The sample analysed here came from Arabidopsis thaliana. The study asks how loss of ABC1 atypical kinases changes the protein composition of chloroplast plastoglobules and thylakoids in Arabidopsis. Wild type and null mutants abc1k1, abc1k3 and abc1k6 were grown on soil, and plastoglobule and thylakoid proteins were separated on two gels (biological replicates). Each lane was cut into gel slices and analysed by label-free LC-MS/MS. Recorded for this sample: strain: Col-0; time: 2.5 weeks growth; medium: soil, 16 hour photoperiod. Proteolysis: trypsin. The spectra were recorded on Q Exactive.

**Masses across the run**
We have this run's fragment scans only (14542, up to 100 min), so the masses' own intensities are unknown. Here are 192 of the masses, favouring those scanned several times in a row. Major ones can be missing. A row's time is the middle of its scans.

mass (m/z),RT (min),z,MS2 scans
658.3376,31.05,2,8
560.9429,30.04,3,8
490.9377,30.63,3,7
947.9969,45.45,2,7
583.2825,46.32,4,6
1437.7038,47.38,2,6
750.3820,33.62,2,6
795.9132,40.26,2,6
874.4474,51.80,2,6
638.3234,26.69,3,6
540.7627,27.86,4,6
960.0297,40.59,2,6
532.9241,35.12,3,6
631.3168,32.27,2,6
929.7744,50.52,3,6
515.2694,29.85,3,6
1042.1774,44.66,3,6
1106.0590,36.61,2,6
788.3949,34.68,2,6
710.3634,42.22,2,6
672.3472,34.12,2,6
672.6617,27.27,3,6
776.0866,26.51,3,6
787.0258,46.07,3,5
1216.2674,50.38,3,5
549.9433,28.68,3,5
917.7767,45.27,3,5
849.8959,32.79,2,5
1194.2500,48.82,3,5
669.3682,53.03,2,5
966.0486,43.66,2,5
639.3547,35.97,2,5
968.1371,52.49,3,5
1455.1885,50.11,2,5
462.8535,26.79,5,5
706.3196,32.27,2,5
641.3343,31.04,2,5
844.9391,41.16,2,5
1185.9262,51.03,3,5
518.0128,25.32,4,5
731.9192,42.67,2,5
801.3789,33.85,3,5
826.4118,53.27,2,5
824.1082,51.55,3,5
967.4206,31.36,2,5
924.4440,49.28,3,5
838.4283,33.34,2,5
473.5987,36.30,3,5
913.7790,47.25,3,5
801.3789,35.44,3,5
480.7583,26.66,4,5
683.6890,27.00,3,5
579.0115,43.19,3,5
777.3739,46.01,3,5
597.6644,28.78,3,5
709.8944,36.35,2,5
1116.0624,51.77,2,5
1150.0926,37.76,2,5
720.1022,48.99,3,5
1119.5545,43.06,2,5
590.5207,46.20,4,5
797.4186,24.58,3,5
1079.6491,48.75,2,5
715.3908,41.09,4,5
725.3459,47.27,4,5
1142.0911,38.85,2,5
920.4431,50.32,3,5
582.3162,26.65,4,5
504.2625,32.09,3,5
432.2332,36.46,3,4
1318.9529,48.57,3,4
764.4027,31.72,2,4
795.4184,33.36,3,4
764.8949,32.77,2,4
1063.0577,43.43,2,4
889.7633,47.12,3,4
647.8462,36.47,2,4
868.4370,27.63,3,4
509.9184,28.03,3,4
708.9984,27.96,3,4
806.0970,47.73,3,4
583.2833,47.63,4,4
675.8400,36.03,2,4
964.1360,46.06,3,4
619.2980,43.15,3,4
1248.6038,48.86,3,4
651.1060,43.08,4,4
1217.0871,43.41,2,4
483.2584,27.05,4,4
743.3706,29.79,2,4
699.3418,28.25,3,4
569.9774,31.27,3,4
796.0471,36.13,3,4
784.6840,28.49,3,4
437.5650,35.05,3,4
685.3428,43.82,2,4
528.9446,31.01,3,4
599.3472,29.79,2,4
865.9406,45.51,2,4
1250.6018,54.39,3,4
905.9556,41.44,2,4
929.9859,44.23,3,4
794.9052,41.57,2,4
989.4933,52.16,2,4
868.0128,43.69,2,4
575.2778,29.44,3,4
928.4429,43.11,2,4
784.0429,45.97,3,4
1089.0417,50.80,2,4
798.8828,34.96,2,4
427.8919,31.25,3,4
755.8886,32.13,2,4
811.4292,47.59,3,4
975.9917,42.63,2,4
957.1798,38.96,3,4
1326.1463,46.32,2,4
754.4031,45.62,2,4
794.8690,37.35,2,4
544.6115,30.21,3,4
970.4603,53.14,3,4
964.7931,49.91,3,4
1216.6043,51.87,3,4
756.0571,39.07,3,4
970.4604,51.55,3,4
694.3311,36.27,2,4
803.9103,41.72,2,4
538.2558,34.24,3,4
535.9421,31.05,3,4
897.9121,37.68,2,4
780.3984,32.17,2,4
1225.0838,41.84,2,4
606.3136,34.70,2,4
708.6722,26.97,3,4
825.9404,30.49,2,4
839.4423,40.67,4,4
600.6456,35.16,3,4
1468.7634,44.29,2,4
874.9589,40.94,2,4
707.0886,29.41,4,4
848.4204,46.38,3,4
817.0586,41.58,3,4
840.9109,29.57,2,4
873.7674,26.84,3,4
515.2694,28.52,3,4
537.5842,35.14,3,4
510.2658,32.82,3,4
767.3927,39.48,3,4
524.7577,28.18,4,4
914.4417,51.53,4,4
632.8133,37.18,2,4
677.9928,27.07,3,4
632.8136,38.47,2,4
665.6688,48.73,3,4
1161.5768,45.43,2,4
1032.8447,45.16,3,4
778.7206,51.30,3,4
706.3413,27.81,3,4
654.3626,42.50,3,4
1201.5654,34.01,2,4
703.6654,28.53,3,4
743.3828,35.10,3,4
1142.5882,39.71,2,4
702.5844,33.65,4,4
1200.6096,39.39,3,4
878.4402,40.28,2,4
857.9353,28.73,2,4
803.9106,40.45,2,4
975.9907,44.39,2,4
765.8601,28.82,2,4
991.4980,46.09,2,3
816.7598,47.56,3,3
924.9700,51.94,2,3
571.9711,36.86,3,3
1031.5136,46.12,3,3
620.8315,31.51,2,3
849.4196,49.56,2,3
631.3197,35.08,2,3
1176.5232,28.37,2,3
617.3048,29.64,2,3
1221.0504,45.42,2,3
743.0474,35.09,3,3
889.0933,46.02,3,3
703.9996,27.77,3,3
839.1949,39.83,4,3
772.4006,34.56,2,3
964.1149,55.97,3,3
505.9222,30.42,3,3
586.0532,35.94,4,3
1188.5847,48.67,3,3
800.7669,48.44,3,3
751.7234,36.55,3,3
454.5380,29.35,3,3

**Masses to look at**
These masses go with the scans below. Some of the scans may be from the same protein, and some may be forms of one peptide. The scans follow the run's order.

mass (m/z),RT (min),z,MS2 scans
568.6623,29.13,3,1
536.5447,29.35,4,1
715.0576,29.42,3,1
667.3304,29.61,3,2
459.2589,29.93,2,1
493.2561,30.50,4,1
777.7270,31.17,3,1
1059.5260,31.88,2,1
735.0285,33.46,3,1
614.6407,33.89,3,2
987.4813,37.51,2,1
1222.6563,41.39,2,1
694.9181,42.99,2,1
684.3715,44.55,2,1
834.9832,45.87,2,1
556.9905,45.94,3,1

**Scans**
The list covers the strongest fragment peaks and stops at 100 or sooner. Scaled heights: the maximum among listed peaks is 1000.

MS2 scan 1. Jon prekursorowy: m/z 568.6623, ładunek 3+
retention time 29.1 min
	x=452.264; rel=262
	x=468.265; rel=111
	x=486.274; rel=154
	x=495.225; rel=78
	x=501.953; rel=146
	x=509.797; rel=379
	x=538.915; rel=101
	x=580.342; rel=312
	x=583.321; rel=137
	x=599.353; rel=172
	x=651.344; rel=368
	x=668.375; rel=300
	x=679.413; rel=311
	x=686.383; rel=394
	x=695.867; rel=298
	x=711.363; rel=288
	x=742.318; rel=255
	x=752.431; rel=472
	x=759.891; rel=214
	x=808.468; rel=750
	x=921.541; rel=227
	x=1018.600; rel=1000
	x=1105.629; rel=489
What each peak is: 580.342 [y5], 679.413 [y6], 808.468 [y7], 921.541 [y8], 1018.600 [y9], 509.797 [y9 2+], 1105.629 [y10], 752.431 [y14 2+], 501.953 [y14 3+], 599.353 [b6], 686.383 [b7], 452.264 [y8-H2O 2+], 668.375 [b7-H2O]
ID: SIGKNVSPIEVKFTGK, strong

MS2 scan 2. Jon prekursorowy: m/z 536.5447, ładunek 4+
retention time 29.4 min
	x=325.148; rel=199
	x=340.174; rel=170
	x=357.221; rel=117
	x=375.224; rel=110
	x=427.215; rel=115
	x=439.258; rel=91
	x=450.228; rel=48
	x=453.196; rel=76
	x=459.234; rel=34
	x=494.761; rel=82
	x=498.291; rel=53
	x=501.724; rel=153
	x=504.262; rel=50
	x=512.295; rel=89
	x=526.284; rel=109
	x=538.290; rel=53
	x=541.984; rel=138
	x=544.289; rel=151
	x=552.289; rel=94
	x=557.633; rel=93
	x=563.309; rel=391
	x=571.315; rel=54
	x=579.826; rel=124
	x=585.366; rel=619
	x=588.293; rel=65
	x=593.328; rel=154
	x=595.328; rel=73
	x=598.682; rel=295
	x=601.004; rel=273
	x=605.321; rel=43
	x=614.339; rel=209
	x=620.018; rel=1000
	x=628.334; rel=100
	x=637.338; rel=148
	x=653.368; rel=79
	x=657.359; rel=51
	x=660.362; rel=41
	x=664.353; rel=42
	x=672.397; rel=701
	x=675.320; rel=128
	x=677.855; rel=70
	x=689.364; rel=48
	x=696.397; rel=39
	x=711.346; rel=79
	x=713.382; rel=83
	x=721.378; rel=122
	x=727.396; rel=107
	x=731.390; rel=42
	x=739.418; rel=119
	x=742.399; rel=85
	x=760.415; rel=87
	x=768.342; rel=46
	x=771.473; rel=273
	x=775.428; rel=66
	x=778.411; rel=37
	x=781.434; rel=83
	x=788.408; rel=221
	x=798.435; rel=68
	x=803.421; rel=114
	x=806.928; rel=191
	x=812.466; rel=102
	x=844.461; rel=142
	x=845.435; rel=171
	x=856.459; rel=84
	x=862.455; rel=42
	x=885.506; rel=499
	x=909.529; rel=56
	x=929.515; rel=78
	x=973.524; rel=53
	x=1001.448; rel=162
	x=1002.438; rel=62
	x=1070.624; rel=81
What each peak is: 375.224 [y3], 585.366 [y5], 672.397 [y6], 771.473 [y7], 885.506 [y8], 1070.624 [y10], 844.461 [y15 2+], 563.309 [y15 3+], 601.004 [y16 3+], 929.515 [y17 2+], 620.018 [y17 3+], 498.291 [y9-H2O 2+], 812.466 [y15-CH4SO 2+], 325.148 [b4-H2O], 677.855 [b13-H2O 2+], 727.396 [b14-H2O 2+], 439.258 [internal PIEV], 504.262 [internal M(+15.99)RSI]
ID: EGVGLNM(+15.99)RSIGKNVSPIEVK, strong

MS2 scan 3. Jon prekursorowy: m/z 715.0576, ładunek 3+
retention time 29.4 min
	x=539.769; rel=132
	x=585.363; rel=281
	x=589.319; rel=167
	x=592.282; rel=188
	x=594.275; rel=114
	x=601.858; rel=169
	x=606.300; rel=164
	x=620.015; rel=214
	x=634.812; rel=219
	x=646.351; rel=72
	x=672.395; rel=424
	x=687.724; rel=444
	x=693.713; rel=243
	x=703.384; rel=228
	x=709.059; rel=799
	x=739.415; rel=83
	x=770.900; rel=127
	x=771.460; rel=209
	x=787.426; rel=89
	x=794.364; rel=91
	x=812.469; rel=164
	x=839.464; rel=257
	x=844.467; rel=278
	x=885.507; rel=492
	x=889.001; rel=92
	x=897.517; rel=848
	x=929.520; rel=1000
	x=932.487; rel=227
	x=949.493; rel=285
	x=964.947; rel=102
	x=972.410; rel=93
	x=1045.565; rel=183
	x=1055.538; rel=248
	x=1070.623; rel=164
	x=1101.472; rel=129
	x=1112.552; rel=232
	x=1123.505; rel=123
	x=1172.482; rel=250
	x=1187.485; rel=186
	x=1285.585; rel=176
The same neutral mass as scan 2, in a different charge state and at about the same time. The peaks in common include that scan's y5, y6, y7, y8, y10, y15 2+, y17 2+ and y17 3+.
What each peak is: 585.363 [y5], 672.395 [y6], 771.460 [y7], 885.507 [y8], 1070.623 [y10], 844.467 [y15 2+], 929.520 [y17 2+], 620.015 [y17 3+], 949.493 [b18 2+], 812.469 [y15-CH4SO 2+], 897.517 [y17-CH4SO 2+], 1055.538 [b10-H2O], 1112.552 [b11-H2O], 770.900 [b15-H2O 2+], 709.059 [prec-H2O 3+]
ID: EGVGLNM(+15.99)RSIGKNVSPIEVK, strong

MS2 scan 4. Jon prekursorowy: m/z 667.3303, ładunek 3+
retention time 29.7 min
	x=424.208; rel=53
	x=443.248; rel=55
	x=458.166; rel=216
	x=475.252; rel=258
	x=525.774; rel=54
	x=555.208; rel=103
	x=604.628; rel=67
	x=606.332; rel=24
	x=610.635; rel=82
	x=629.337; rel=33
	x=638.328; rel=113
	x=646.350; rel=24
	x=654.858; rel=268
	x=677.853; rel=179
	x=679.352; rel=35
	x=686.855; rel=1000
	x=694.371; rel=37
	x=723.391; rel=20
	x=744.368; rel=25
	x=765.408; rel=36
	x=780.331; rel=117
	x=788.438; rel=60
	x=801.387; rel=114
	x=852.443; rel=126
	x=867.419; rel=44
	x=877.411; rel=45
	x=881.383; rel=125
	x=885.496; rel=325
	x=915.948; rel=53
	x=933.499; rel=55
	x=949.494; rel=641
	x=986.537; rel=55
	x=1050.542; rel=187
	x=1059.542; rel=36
What each peak is: 694.371 [y5], 765.408 [y6], 852.443 [y7], 949.494 [y8], 475.252 [y8 2+], 1050.542 [y9], 525.774 [y9 2+], 638.328 [y11 2+], 686.855 [y12 2+], 744.368 [y13 2+], 788.438 [y7-CH4SO], 885.496 [y8-CH4SO], 443.248 [y8-CH4SO 2+], 986.537 [y9-CH4SO], 606.332 [y11-CH4SO 2+], 654.858 [y12-CH4SO 2+], 677.853 [y12-H2O 2+]
ID: VAPNMDPPQTPSAFM(+15.99)KPR, strong; or VAPNMDPPQTPSAFMKP(+15.99)R, very weak
The fragments leave the site open.

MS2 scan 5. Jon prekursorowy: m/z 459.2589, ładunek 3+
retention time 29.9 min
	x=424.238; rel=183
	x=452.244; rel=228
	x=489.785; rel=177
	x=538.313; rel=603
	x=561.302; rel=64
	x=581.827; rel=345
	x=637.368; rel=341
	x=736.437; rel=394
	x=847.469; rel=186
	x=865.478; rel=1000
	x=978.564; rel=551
What each peak is: 637.368 [y5], 736.437 [y6], 865.478 [y7], 978.564 [y8], 489.785 [y8 2+], 538.313 [y9 2+], 581.827 [y10 2+], 847.469 [y7-H2O], 424.238 [y7-H2O 2+], 561.302 [internal EVK(+57.02)F]
ID: NVSPIEVK(+57.02)FTGK, moderate

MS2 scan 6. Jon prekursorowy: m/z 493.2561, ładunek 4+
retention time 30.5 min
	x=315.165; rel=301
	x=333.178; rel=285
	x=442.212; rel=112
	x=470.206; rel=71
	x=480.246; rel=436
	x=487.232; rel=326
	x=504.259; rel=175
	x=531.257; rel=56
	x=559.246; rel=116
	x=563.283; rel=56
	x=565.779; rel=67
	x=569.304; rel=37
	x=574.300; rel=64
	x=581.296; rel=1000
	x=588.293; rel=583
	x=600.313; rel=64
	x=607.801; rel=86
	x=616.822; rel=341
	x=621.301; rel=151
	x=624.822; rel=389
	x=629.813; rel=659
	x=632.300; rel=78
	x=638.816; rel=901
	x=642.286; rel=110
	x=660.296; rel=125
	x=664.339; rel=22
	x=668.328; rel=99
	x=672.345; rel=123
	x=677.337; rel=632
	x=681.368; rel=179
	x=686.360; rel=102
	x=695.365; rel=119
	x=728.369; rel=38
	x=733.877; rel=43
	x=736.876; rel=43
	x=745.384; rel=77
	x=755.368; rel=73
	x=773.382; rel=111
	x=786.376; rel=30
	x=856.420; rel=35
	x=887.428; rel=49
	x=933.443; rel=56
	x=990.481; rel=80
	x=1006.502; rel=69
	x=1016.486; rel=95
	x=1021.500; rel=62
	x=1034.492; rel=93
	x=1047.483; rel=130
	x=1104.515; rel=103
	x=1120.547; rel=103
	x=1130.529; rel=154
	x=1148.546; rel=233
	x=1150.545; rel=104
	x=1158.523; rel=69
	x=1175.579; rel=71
What each peak is: 333.178 [y3], 480.246 [y4], 581.296 [y5], 569.304 [y10 2+], 677.337 [y12 2+], 733.877 [y13 2+], 504.259 [b4], 1175.579 [b10], 588.293 [b10 2+], 638.816 [b11 2+], 695.365 [b12 2+], 315.165 [y3-H2O], 563.283 [y5-H2O], 1120.547 [y10-NH3], 668.328 [y12-H2O 2+], 487.232 [b4-NH3], 600.313 [b5-NH3], 629.813 [b11-H2O 2+], 686.360 [b12-H2O 2+], 736.876 [b13-H2O 2+]
ID: KNFNITDRGETITFEGK, very strong

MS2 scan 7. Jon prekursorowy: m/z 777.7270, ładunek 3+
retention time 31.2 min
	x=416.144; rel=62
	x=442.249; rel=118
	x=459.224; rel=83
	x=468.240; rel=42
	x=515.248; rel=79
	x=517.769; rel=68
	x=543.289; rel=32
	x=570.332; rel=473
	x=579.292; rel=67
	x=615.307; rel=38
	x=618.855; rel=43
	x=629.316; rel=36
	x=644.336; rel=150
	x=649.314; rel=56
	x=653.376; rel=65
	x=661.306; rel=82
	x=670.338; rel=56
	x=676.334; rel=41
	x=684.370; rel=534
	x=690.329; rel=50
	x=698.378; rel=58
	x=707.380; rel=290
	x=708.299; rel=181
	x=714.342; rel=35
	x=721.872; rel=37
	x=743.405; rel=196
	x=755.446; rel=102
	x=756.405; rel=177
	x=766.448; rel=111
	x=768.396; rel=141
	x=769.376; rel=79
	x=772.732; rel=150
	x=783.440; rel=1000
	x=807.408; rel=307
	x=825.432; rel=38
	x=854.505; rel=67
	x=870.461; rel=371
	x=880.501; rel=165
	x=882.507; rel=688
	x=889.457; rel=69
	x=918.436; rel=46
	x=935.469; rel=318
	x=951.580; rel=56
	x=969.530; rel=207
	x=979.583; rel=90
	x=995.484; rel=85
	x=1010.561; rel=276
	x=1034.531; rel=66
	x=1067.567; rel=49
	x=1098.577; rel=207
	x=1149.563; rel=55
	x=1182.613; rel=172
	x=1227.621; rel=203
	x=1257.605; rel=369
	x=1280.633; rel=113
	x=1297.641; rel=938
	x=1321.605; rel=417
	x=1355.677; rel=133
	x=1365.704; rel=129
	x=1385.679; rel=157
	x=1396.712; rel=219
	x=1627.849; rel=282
What each peak is: 579.292 [y4], 807.408 [y6], 935.469 [y7], 468.240 [y7 2+], 1034.531 [y8], 517.769 [y8 2+], 1149.563 [y9], 1321.605 [y11], 661.306 [y11 2+], 442.249 [b4], 684.370 [b6], 783.440 [b7], 882.507 [b8], 1010.561 [b9], 1182.613 [b11], 1297.641 [b12], 649.314 [b12 2+], 1396.712 [b13], 644.336 [y5-CH4SO], 690.329 [y5-H2O], 743.405 [y6-CH4SO], 918.436 [y7-NH3], 459.224 [y7-H2O 2+], 1257.605 [y11-CH4SO], 1280.633 [b12-NH3], 755.446 [a7], 854.505 [a8], 416.144 [internal QGDD]
ID: GRLDEIVVQGDDVQVEEM(+15.99)RK, very strong

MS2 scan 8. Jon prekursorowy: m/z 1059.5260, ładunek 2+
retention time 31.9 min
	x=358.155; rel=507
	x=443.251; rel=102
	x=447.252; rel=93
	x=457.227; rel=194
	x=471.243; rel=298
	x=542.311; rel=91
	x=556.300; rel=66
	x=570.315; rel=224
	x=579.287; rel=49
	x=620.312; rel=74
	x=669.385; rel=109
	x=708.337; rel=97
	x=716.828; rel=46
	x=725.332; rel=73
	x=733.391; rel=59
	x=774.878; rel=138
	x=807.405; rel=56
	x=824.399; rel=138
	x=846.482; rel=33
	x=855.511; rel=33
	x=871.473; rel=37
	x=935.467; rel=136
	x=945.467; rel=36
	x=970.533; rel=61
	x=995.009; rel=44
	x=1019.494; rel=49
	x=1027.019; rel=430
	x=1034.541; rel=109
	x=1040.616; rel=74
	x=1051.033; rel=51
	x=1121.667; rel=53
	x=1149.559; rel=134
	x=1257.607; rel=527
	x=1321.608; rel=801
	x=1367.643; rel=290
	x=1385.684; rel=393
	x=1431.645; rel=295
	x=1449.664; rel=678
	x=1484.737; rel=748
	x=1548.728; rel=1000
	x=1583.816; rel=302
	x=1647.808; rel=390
Compared with scan 7, the neutral mass is about 213.12 Da lighter. Recurring here: scan 7's y4, y6, y7, y8, y9 and y11. Shifted by that mass: that scan's b6 to 471.243 (b4 here), b7 to 570.315 (b5 here), b8 to 669.385 (b6 here).
What each peak is: 579.287 [y4], 708.337 [y5], 807.405 [y6], 935.467 [y7], 1034.541 [y8], 1149.559 [y9], 1321.608 [y11], 1449.664 [y12], 725.332 [y12 2+], 1548.728 [y13], 774.878 [y13 2+], 1647.808 [y14], 824.399 [y14 2+], 945.467 [y16 2+], 358.155 [b3], 471.243 [b4], 570.315 [b5], 669.385 [b6], 970.533 [y8-CH4SO], 1257.607 [y11-CH4SO], 1431.645 [y12-H2O], 716.828 [y12-NH3 2+], 1484.737 [y13-CH4SO], 443.251 [a4], 457.227 [internal DEIV]
ID: LDEIVVQGDDVQVEEM(+15.99)RK, very strong

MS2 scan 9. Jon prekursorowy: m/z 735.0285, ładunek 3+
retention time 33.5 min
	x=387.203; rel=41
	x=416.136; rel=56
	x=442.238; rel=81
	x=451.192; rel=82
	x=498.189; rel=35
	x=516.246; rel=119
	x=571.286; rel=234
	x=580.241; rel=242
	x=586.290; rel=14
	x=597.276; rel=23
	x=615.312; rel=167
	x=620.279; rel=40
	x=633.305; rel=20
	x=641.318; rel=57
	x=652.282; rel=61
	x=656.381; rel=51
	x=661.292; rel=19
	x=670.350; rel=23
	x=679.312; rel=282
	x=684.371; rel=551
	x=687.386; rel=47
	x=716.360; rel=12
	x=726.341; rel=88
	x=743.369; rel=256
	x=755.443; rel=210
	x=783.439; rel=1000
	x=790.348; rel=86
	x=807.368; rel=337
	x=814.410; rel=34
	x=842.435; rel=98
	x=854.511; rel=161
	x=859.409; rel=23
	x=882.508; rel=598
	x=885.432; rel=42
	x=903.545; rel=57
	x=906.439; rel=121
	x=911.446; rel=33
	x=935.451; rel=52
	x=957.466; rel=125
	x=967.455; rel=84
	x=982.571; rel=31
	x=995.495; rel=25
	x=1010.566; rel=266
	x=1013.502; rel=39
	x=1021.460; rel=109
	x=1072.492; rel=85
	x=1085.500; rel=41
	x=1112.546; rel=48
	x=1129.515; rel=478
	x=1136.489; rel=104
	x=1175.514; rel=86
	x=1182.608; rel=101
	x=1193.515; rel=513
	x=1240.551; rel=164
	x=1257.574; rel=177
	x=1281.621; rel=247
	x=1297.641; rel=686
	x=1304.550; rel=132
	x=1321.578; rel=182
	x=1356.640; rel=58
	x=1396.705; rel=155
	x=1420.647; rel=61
Relative to scan 7, this peptide measures about 128.10 Da lighter. The peaks in common include scan 7's b4, b6, b7, b8, b9, b11, b12 and b13. Shifted by that mass: that scan's y4 to 451.192 (y3 here), y6 to 679.312 (y5 here), y7 to 807.368 (y6 here), y8 to 906.439 (y7 here), y9 to 1021.460 (y8 here).
What each peak is: 451.192 [y3], 580.241 [y4], 679.312 [y5], 807.368 [y6], 906.439 [y7], 1021.460 [y8], 1136.489 [y9], 1193.515 [y10], 1321.578 [y11], 661.292 [y11 2+], 1420.647 [y12], 442.238 [b4], 571.286 [b5], 684.371 [b6], 783.439 [b7], 882.508 [b8], 1010.566 [b9], 1182.608 [b11], 1297.641 [b12], 1396.705 [b13], 387.203 [y3-CH4SO], 516.246 [y4-CH4SO], 615.312 [y5-CH4SO], 743.369 [y6-CH4SO], 790.348 [y6-NH3], 842.435 [y7-CH4SO], 957.466 [y8-CH4SO], 1072.492 [y9-CH4SO], 1129.515 [y10-CH4SO], 1175.514 [y10-H2O], 1257.574 [y11-CH4SO], 1304.550 [y11-NH3], 652.282 [y11-H2O 2+], 1356.640 [y12-CH4SO], 755.443 [a7], 854.511 [a8], 982.571 [a9]
ID: GRLDEIVVQGDDVQVEEM(+15.99)R, very strong

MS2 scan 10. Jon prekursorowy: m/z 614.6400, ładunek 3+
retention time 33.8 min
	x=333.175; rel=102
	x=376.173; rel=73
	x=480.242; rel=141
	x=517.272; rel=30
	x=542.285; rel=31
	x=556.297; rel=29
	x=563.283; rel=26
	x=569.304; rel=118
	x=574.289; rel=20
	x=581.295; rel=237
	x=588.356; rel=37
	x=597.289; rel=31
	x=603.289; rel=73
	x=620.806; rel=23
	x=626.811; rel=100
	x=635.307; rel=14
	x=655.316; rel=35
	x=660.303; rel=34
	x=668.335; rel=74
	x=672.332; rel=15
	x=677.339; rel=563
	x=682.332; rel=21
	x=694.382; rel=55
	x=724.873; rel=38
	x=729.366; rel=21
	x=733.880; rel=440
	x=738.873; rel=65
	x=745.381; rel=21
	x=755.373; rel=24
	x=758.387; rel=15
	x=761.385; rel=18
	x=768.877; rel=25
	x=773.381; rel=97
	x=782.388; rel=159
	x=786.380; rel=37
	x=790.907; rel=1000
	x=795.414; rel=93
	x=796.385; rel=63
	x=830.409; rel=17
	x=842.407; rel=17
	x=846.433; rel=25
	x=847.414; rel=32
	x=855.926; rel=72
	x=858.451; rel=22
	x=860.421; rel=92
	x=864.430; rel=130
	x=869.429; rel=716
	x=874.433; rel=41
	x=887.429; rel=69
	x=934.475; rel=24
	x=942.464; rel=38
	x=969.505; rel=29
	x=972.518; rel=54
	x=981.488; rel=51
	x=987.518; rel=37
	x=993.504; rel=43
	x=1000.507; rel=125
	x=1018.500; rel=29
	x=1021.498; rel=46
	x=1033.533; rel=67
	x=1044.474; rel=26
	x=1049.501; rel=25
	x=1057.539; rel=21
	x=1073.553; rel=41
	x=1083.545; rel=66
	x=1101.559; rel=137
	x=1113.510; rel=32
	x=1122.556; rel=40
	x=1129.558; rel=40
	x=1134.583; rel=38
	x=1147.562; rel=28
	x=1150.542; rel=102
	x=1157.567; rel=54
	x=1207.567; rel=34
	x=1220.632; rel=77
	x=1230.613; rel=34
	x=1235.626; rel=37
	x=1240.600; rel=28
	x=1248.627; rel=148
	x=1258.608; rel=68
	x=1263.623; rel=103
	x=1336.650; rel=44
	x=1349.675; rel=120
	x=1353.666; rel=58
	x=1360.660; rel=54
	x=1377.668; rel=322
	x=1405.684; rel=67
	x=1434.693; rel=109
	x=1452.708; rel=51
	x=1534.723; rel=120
Against scan 6, the neutral mass is about 128.10 Da lighter. Recurring here: that scan's y3, y4, y5, y10 2+, y12 2+ and y13 2+.
What each peak is: 333.175 [y3], 480.242 [y4], 581.295 [y5], 694.382 [y6], 795.414 [y7], 981.488 [y9], 569.304 [y10 2+], 626.811 [y11 2+], 1353.666 [y12], 677.339 [y12 2+], 733.880 [y13 2+], 790.907 [y14 2+], 864.430 [y15 2+], 755.373 [b13 2+], 563.283 [y5-H2O], 1336.650 [y12-NH3], 668.335 [y12-H2O 2+], 724.873 [y13-H2O 2+], 782.388 [y14-NH3 2+], 855.926 [y15-NH3 2+]
ID: NFNITDRGETITFEGK, very strong

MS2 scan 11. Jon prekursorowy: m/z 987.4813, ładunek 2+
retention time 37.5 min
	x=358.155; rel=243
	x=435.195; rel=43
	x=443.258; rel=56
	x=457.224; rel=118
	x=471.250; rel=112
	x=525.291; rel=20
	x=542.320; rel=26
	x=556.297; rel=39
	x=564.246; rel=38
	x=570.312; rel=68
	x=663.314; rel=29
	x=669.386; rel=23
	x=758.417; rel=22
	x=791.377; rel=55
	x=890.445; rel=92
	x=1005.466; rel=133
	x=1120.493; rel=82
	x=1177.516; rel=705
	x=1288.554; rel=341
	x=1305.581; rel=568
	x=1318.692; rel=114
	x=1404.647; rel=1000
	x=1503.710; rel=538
Against scan 8, the neutral mass is about 144.09 Da lighter. The peaks in common include that scan's b3, b4, b5 and b6. Shifted by that mass: that scan's y4 to 435.195 (y3 here), y5 to 564.246 (y4 here), y6 to 663.314 (y5 here), y7 to 791.377 (y6 here), y8 to 890.445 (y7 here).
What each peak is: 435.195 [y3], 564.246 [y4], 663.314 [y5], 791.377 [y6], 890.445 [y7], 1005.466 [y8], 1120.493 [y9], 1177.516 [y10], 1305.581 [y11], 1404.647 [y12], 1503.710 [y13], 358.155 [b3], 471.250 [b4], 570.312 [b5], 669.386 [b6], 1288.554 [y11-NH3], 542.320 [a5]
ID: LDEIVVQGDDVQVEEMR, very strong

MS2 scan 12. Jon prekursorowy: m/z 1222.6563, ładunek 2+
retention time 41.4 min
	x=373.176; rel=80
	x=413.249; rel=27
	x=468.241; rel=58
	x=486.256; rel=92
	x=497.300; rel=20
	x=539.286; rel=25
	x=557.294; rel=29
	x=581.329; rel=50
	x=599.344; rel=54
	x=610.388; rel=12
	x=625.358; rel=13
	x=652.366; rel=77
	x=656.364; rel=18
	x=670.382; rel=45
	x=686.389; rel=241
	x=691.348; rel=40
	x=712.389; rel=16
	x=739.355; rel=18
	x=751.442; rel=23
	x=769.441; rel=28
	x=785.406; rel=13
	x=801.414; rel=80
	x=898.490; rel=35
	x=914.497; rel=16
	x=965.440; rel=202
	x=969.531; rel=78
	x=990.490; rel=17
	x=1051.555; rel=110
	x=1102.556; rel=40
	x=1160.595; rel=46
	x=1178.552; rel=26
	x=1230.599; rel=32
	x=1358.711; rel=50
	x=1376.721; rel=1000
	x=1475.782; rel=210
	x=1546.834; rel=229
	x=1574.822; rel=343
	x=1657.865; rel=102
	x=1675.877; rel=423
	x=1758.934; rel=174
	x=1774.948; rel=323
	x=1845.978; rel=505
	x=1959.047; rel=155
What each peak is: 686.389 [y6], 801.414 [y7], 914.497 [y8], 1051.555 [y9], 1376.721 [y12], 1475.782 [y13], 1546.834 [y14], 1675.877 [y15], 1774.948 [y16], 1845.978 [y17], 1959.047 [y18], 373.176 [b4], 486.256 [b5], 599.344 [b6], 670.382 [b7], 769.441 [b8], 898.490 [b9], 969.531 [b10], 1758.934 [b17], 1358.711 [y12-H2O], 1657.865 [y15-H2O], 468.241 [b5-H2O], 581.329 [b6-H2O], 652.366 [b7-H2O], 751.442 [b8-H2O], 691.348 [internal PLDHID]
ID: SVADIIAVEAVPLDHIDPSQVQK, very strong

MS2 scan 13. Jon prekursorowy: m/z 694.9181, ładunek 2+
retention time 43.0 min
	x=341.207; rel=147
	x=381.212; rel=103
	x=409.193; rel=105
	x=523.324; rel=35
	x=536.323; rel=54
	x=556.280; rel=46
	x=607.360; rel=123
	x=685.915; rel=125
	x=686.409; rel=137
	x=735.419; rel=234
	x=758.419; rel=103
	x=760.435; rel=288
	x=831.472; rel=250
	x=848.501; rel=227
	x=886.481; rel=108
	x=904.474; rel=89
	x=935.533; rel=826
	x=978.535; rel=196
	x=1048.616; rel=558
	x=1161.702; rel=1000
What each peak is: 536.323 [y4], 607.360 [y5], 735.419 [y6], 848.501 [y7], 935.533 [y8], 1048.616 [y9], 1161.702 [y10], 831.472 [y7-NH3], 523.324 [b5-H2O], 685.915 [prec-H2O 2+], 686.409 [prec-NH3 2+]
ID: QVLLSLQAFTLR, very strong

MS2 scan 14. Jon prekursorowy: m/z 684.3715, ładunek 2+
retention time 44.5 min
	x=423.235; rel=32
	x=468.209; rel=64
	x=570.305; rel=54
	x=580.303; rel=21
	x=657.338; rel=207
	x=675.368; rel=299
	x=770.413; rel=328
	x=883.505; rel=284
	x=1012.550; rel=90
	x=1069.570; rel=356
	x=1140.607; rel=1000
What each peak is: 423.235 [y3], 570.305 [y4], 657.338 [y5], 883.505 [y7], 1012.550 [y8], 1069.570 [y9], 1140.607 [y10], 468.209 [b5-NH3], 675.368 [prec-H2O 2+]
ID: QVAGEILSFFTR, very strong

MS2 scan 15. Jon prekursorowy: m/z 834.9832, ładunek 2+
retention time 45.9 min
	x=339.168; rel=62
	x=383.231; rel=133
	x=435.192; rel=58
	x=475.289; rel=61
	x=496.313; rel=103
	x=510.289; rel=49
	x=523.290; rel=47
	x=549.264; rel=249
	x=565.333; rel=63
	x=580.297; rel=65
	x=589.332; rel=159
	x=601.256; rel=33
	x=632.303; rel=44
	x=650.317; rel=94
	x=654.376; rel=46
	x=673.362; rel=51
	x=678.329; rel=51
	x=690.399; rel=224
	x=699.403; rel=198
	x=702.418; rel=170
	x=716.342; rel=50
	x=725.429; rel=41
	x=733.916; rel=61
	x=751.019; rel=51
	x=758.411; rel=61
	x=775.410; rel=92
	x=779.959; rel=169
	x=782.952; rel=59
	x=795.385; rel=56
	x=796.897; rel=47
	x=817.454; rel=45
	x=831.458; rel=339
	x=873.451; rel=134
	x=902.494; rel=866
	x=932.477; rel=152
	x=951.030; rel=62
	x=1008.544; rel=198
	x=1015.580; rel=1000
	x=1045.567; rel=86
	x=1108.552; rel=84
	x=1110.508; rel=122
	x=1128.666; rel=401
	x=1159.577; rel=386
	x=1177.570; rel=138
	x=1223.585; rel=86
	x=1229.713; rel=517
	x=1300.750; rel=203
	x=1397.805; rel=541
What each peak is: 475.289 [y5], 589.332 [y6], 702.418 [y7], 831.458 [y8], 902.494 [y9], 1015.580 [y10], 1128.666 [y11], 1229.713 [y12], 1300.750 [y13], 1397.805 [y14], 699.403 [y14 2+], 690.399 [y14-H2O 2+], 733.916 [y15-H2O 2+], 523.290 [b6-H2O], 383.231 [internal PATL], 496.313 [internal PATLL]
ID: ALSPATLLAELNTIGGK, very strong

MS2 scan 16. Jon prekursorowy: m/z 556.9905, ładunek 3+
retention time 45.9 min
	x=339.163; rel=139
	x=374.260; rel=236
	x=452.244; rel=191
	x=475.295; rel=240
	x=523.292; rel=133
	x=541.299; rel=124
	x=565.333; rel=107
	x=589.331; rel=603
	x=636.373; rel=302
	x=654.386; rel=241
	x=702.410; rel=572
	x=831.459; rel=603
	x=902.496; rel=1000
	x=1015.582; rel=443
Same neutral mass as scan 15, at another charge and at about the same time. Recurring here: that scan's y6, y7, y8, y9 and y10.
What each peak is: 589.331 [y6], 702.410 [y7], 831.459 [y8], 902.496 [y9], 1015.582 [y10], 541.299 [b6], 654.386 [b7], 523.292 [b6-H2O], 636.373 [b7-H2O]
ID: ALSPATLLAELNTIGGK, strong

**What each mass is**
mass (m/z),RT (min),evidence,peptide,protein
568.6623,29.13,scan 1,SIGKNVSPIEVKFTGK,psaD1 (or a close relative)
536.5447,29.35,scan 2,EGVGLNM(+15.99)RSIGKNVSPIEVK,psaD1 (or a close relative)
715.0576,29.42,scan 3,EGVGLNM(+15.99)RSIGKNVSPIEVK,psaD1 (or a close relative)
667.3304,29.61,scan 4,VAPNMDPPQTPSAFM(+15.99)KPR (site uncertain),At5g47030
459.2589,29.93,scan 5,NVSPIEVK(+57.02)FTGK (uncertain),"psaD1 (or a close relative), if the peptide is right"
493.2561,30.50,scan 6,KNFNITDRGETITFEGK,CCB1
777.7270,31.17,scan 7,GRLDEIVVQGDDVQVEEM(+15.99)RK,CCB1
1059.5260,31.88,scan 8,LDEIVVQGDDVQVEEM(+15.99)RK,CCB1
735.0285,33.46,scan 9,GRLDEIVVQGDDVQVEEM(+15.99)R,CCB1
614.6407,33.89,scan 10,NFNITDRGETITFEGK,CCB1
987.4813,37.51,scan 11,LDEIVVQGDDVQVEEMR,CCB1
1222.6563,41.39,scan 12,SVADIIAVEAVPLDHIDPSQVQK,At5g47030
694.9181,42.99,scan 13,QVLLSLQAFTLR,NQR
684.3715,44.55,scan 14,QVAGEILSFFTR,CCB1
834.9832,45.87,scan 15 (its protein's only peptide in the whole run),ALSPATLLAELNTIGGK,Conserved oligomeric Golgi complex subunit 2 (A0A7G2F0N3) (rests on one peptide)
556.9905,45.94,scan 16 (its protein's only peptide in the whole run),ALSPATLLAELNTIGGK,Conserved oligomeric Golgi complex subunit 2 (A0A7G2F0N3) (rests on one peptide)

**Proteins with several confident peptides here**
- Scans 1, 2 and 3: 2 peptides of Photosystem I reaction center subunit II-1, chloroplastic (psaD1, Q9S7H1). These scans cover residues 180-203 of its 208 residues. Each could also come from a close relative. Scan 5 may belong here too.
- Scans 4 and 12: 2 peptides of ATP synthase subunit delta', mitochondrial (At5g47030, Q96252). These scans cover residues 45-62 and 144-166 of its 203 residues.
- Scans 6, 7, 8, 9, 10, 11 and 14: 7 peptides of Protein COFACTOR ASSEMBLY OF COMPLEX C SUBUNIT B CCB1, chloroplastic (CCB1, Q9LSE4). These scans cover residues 129-157 and 228-247 of its 267 residues.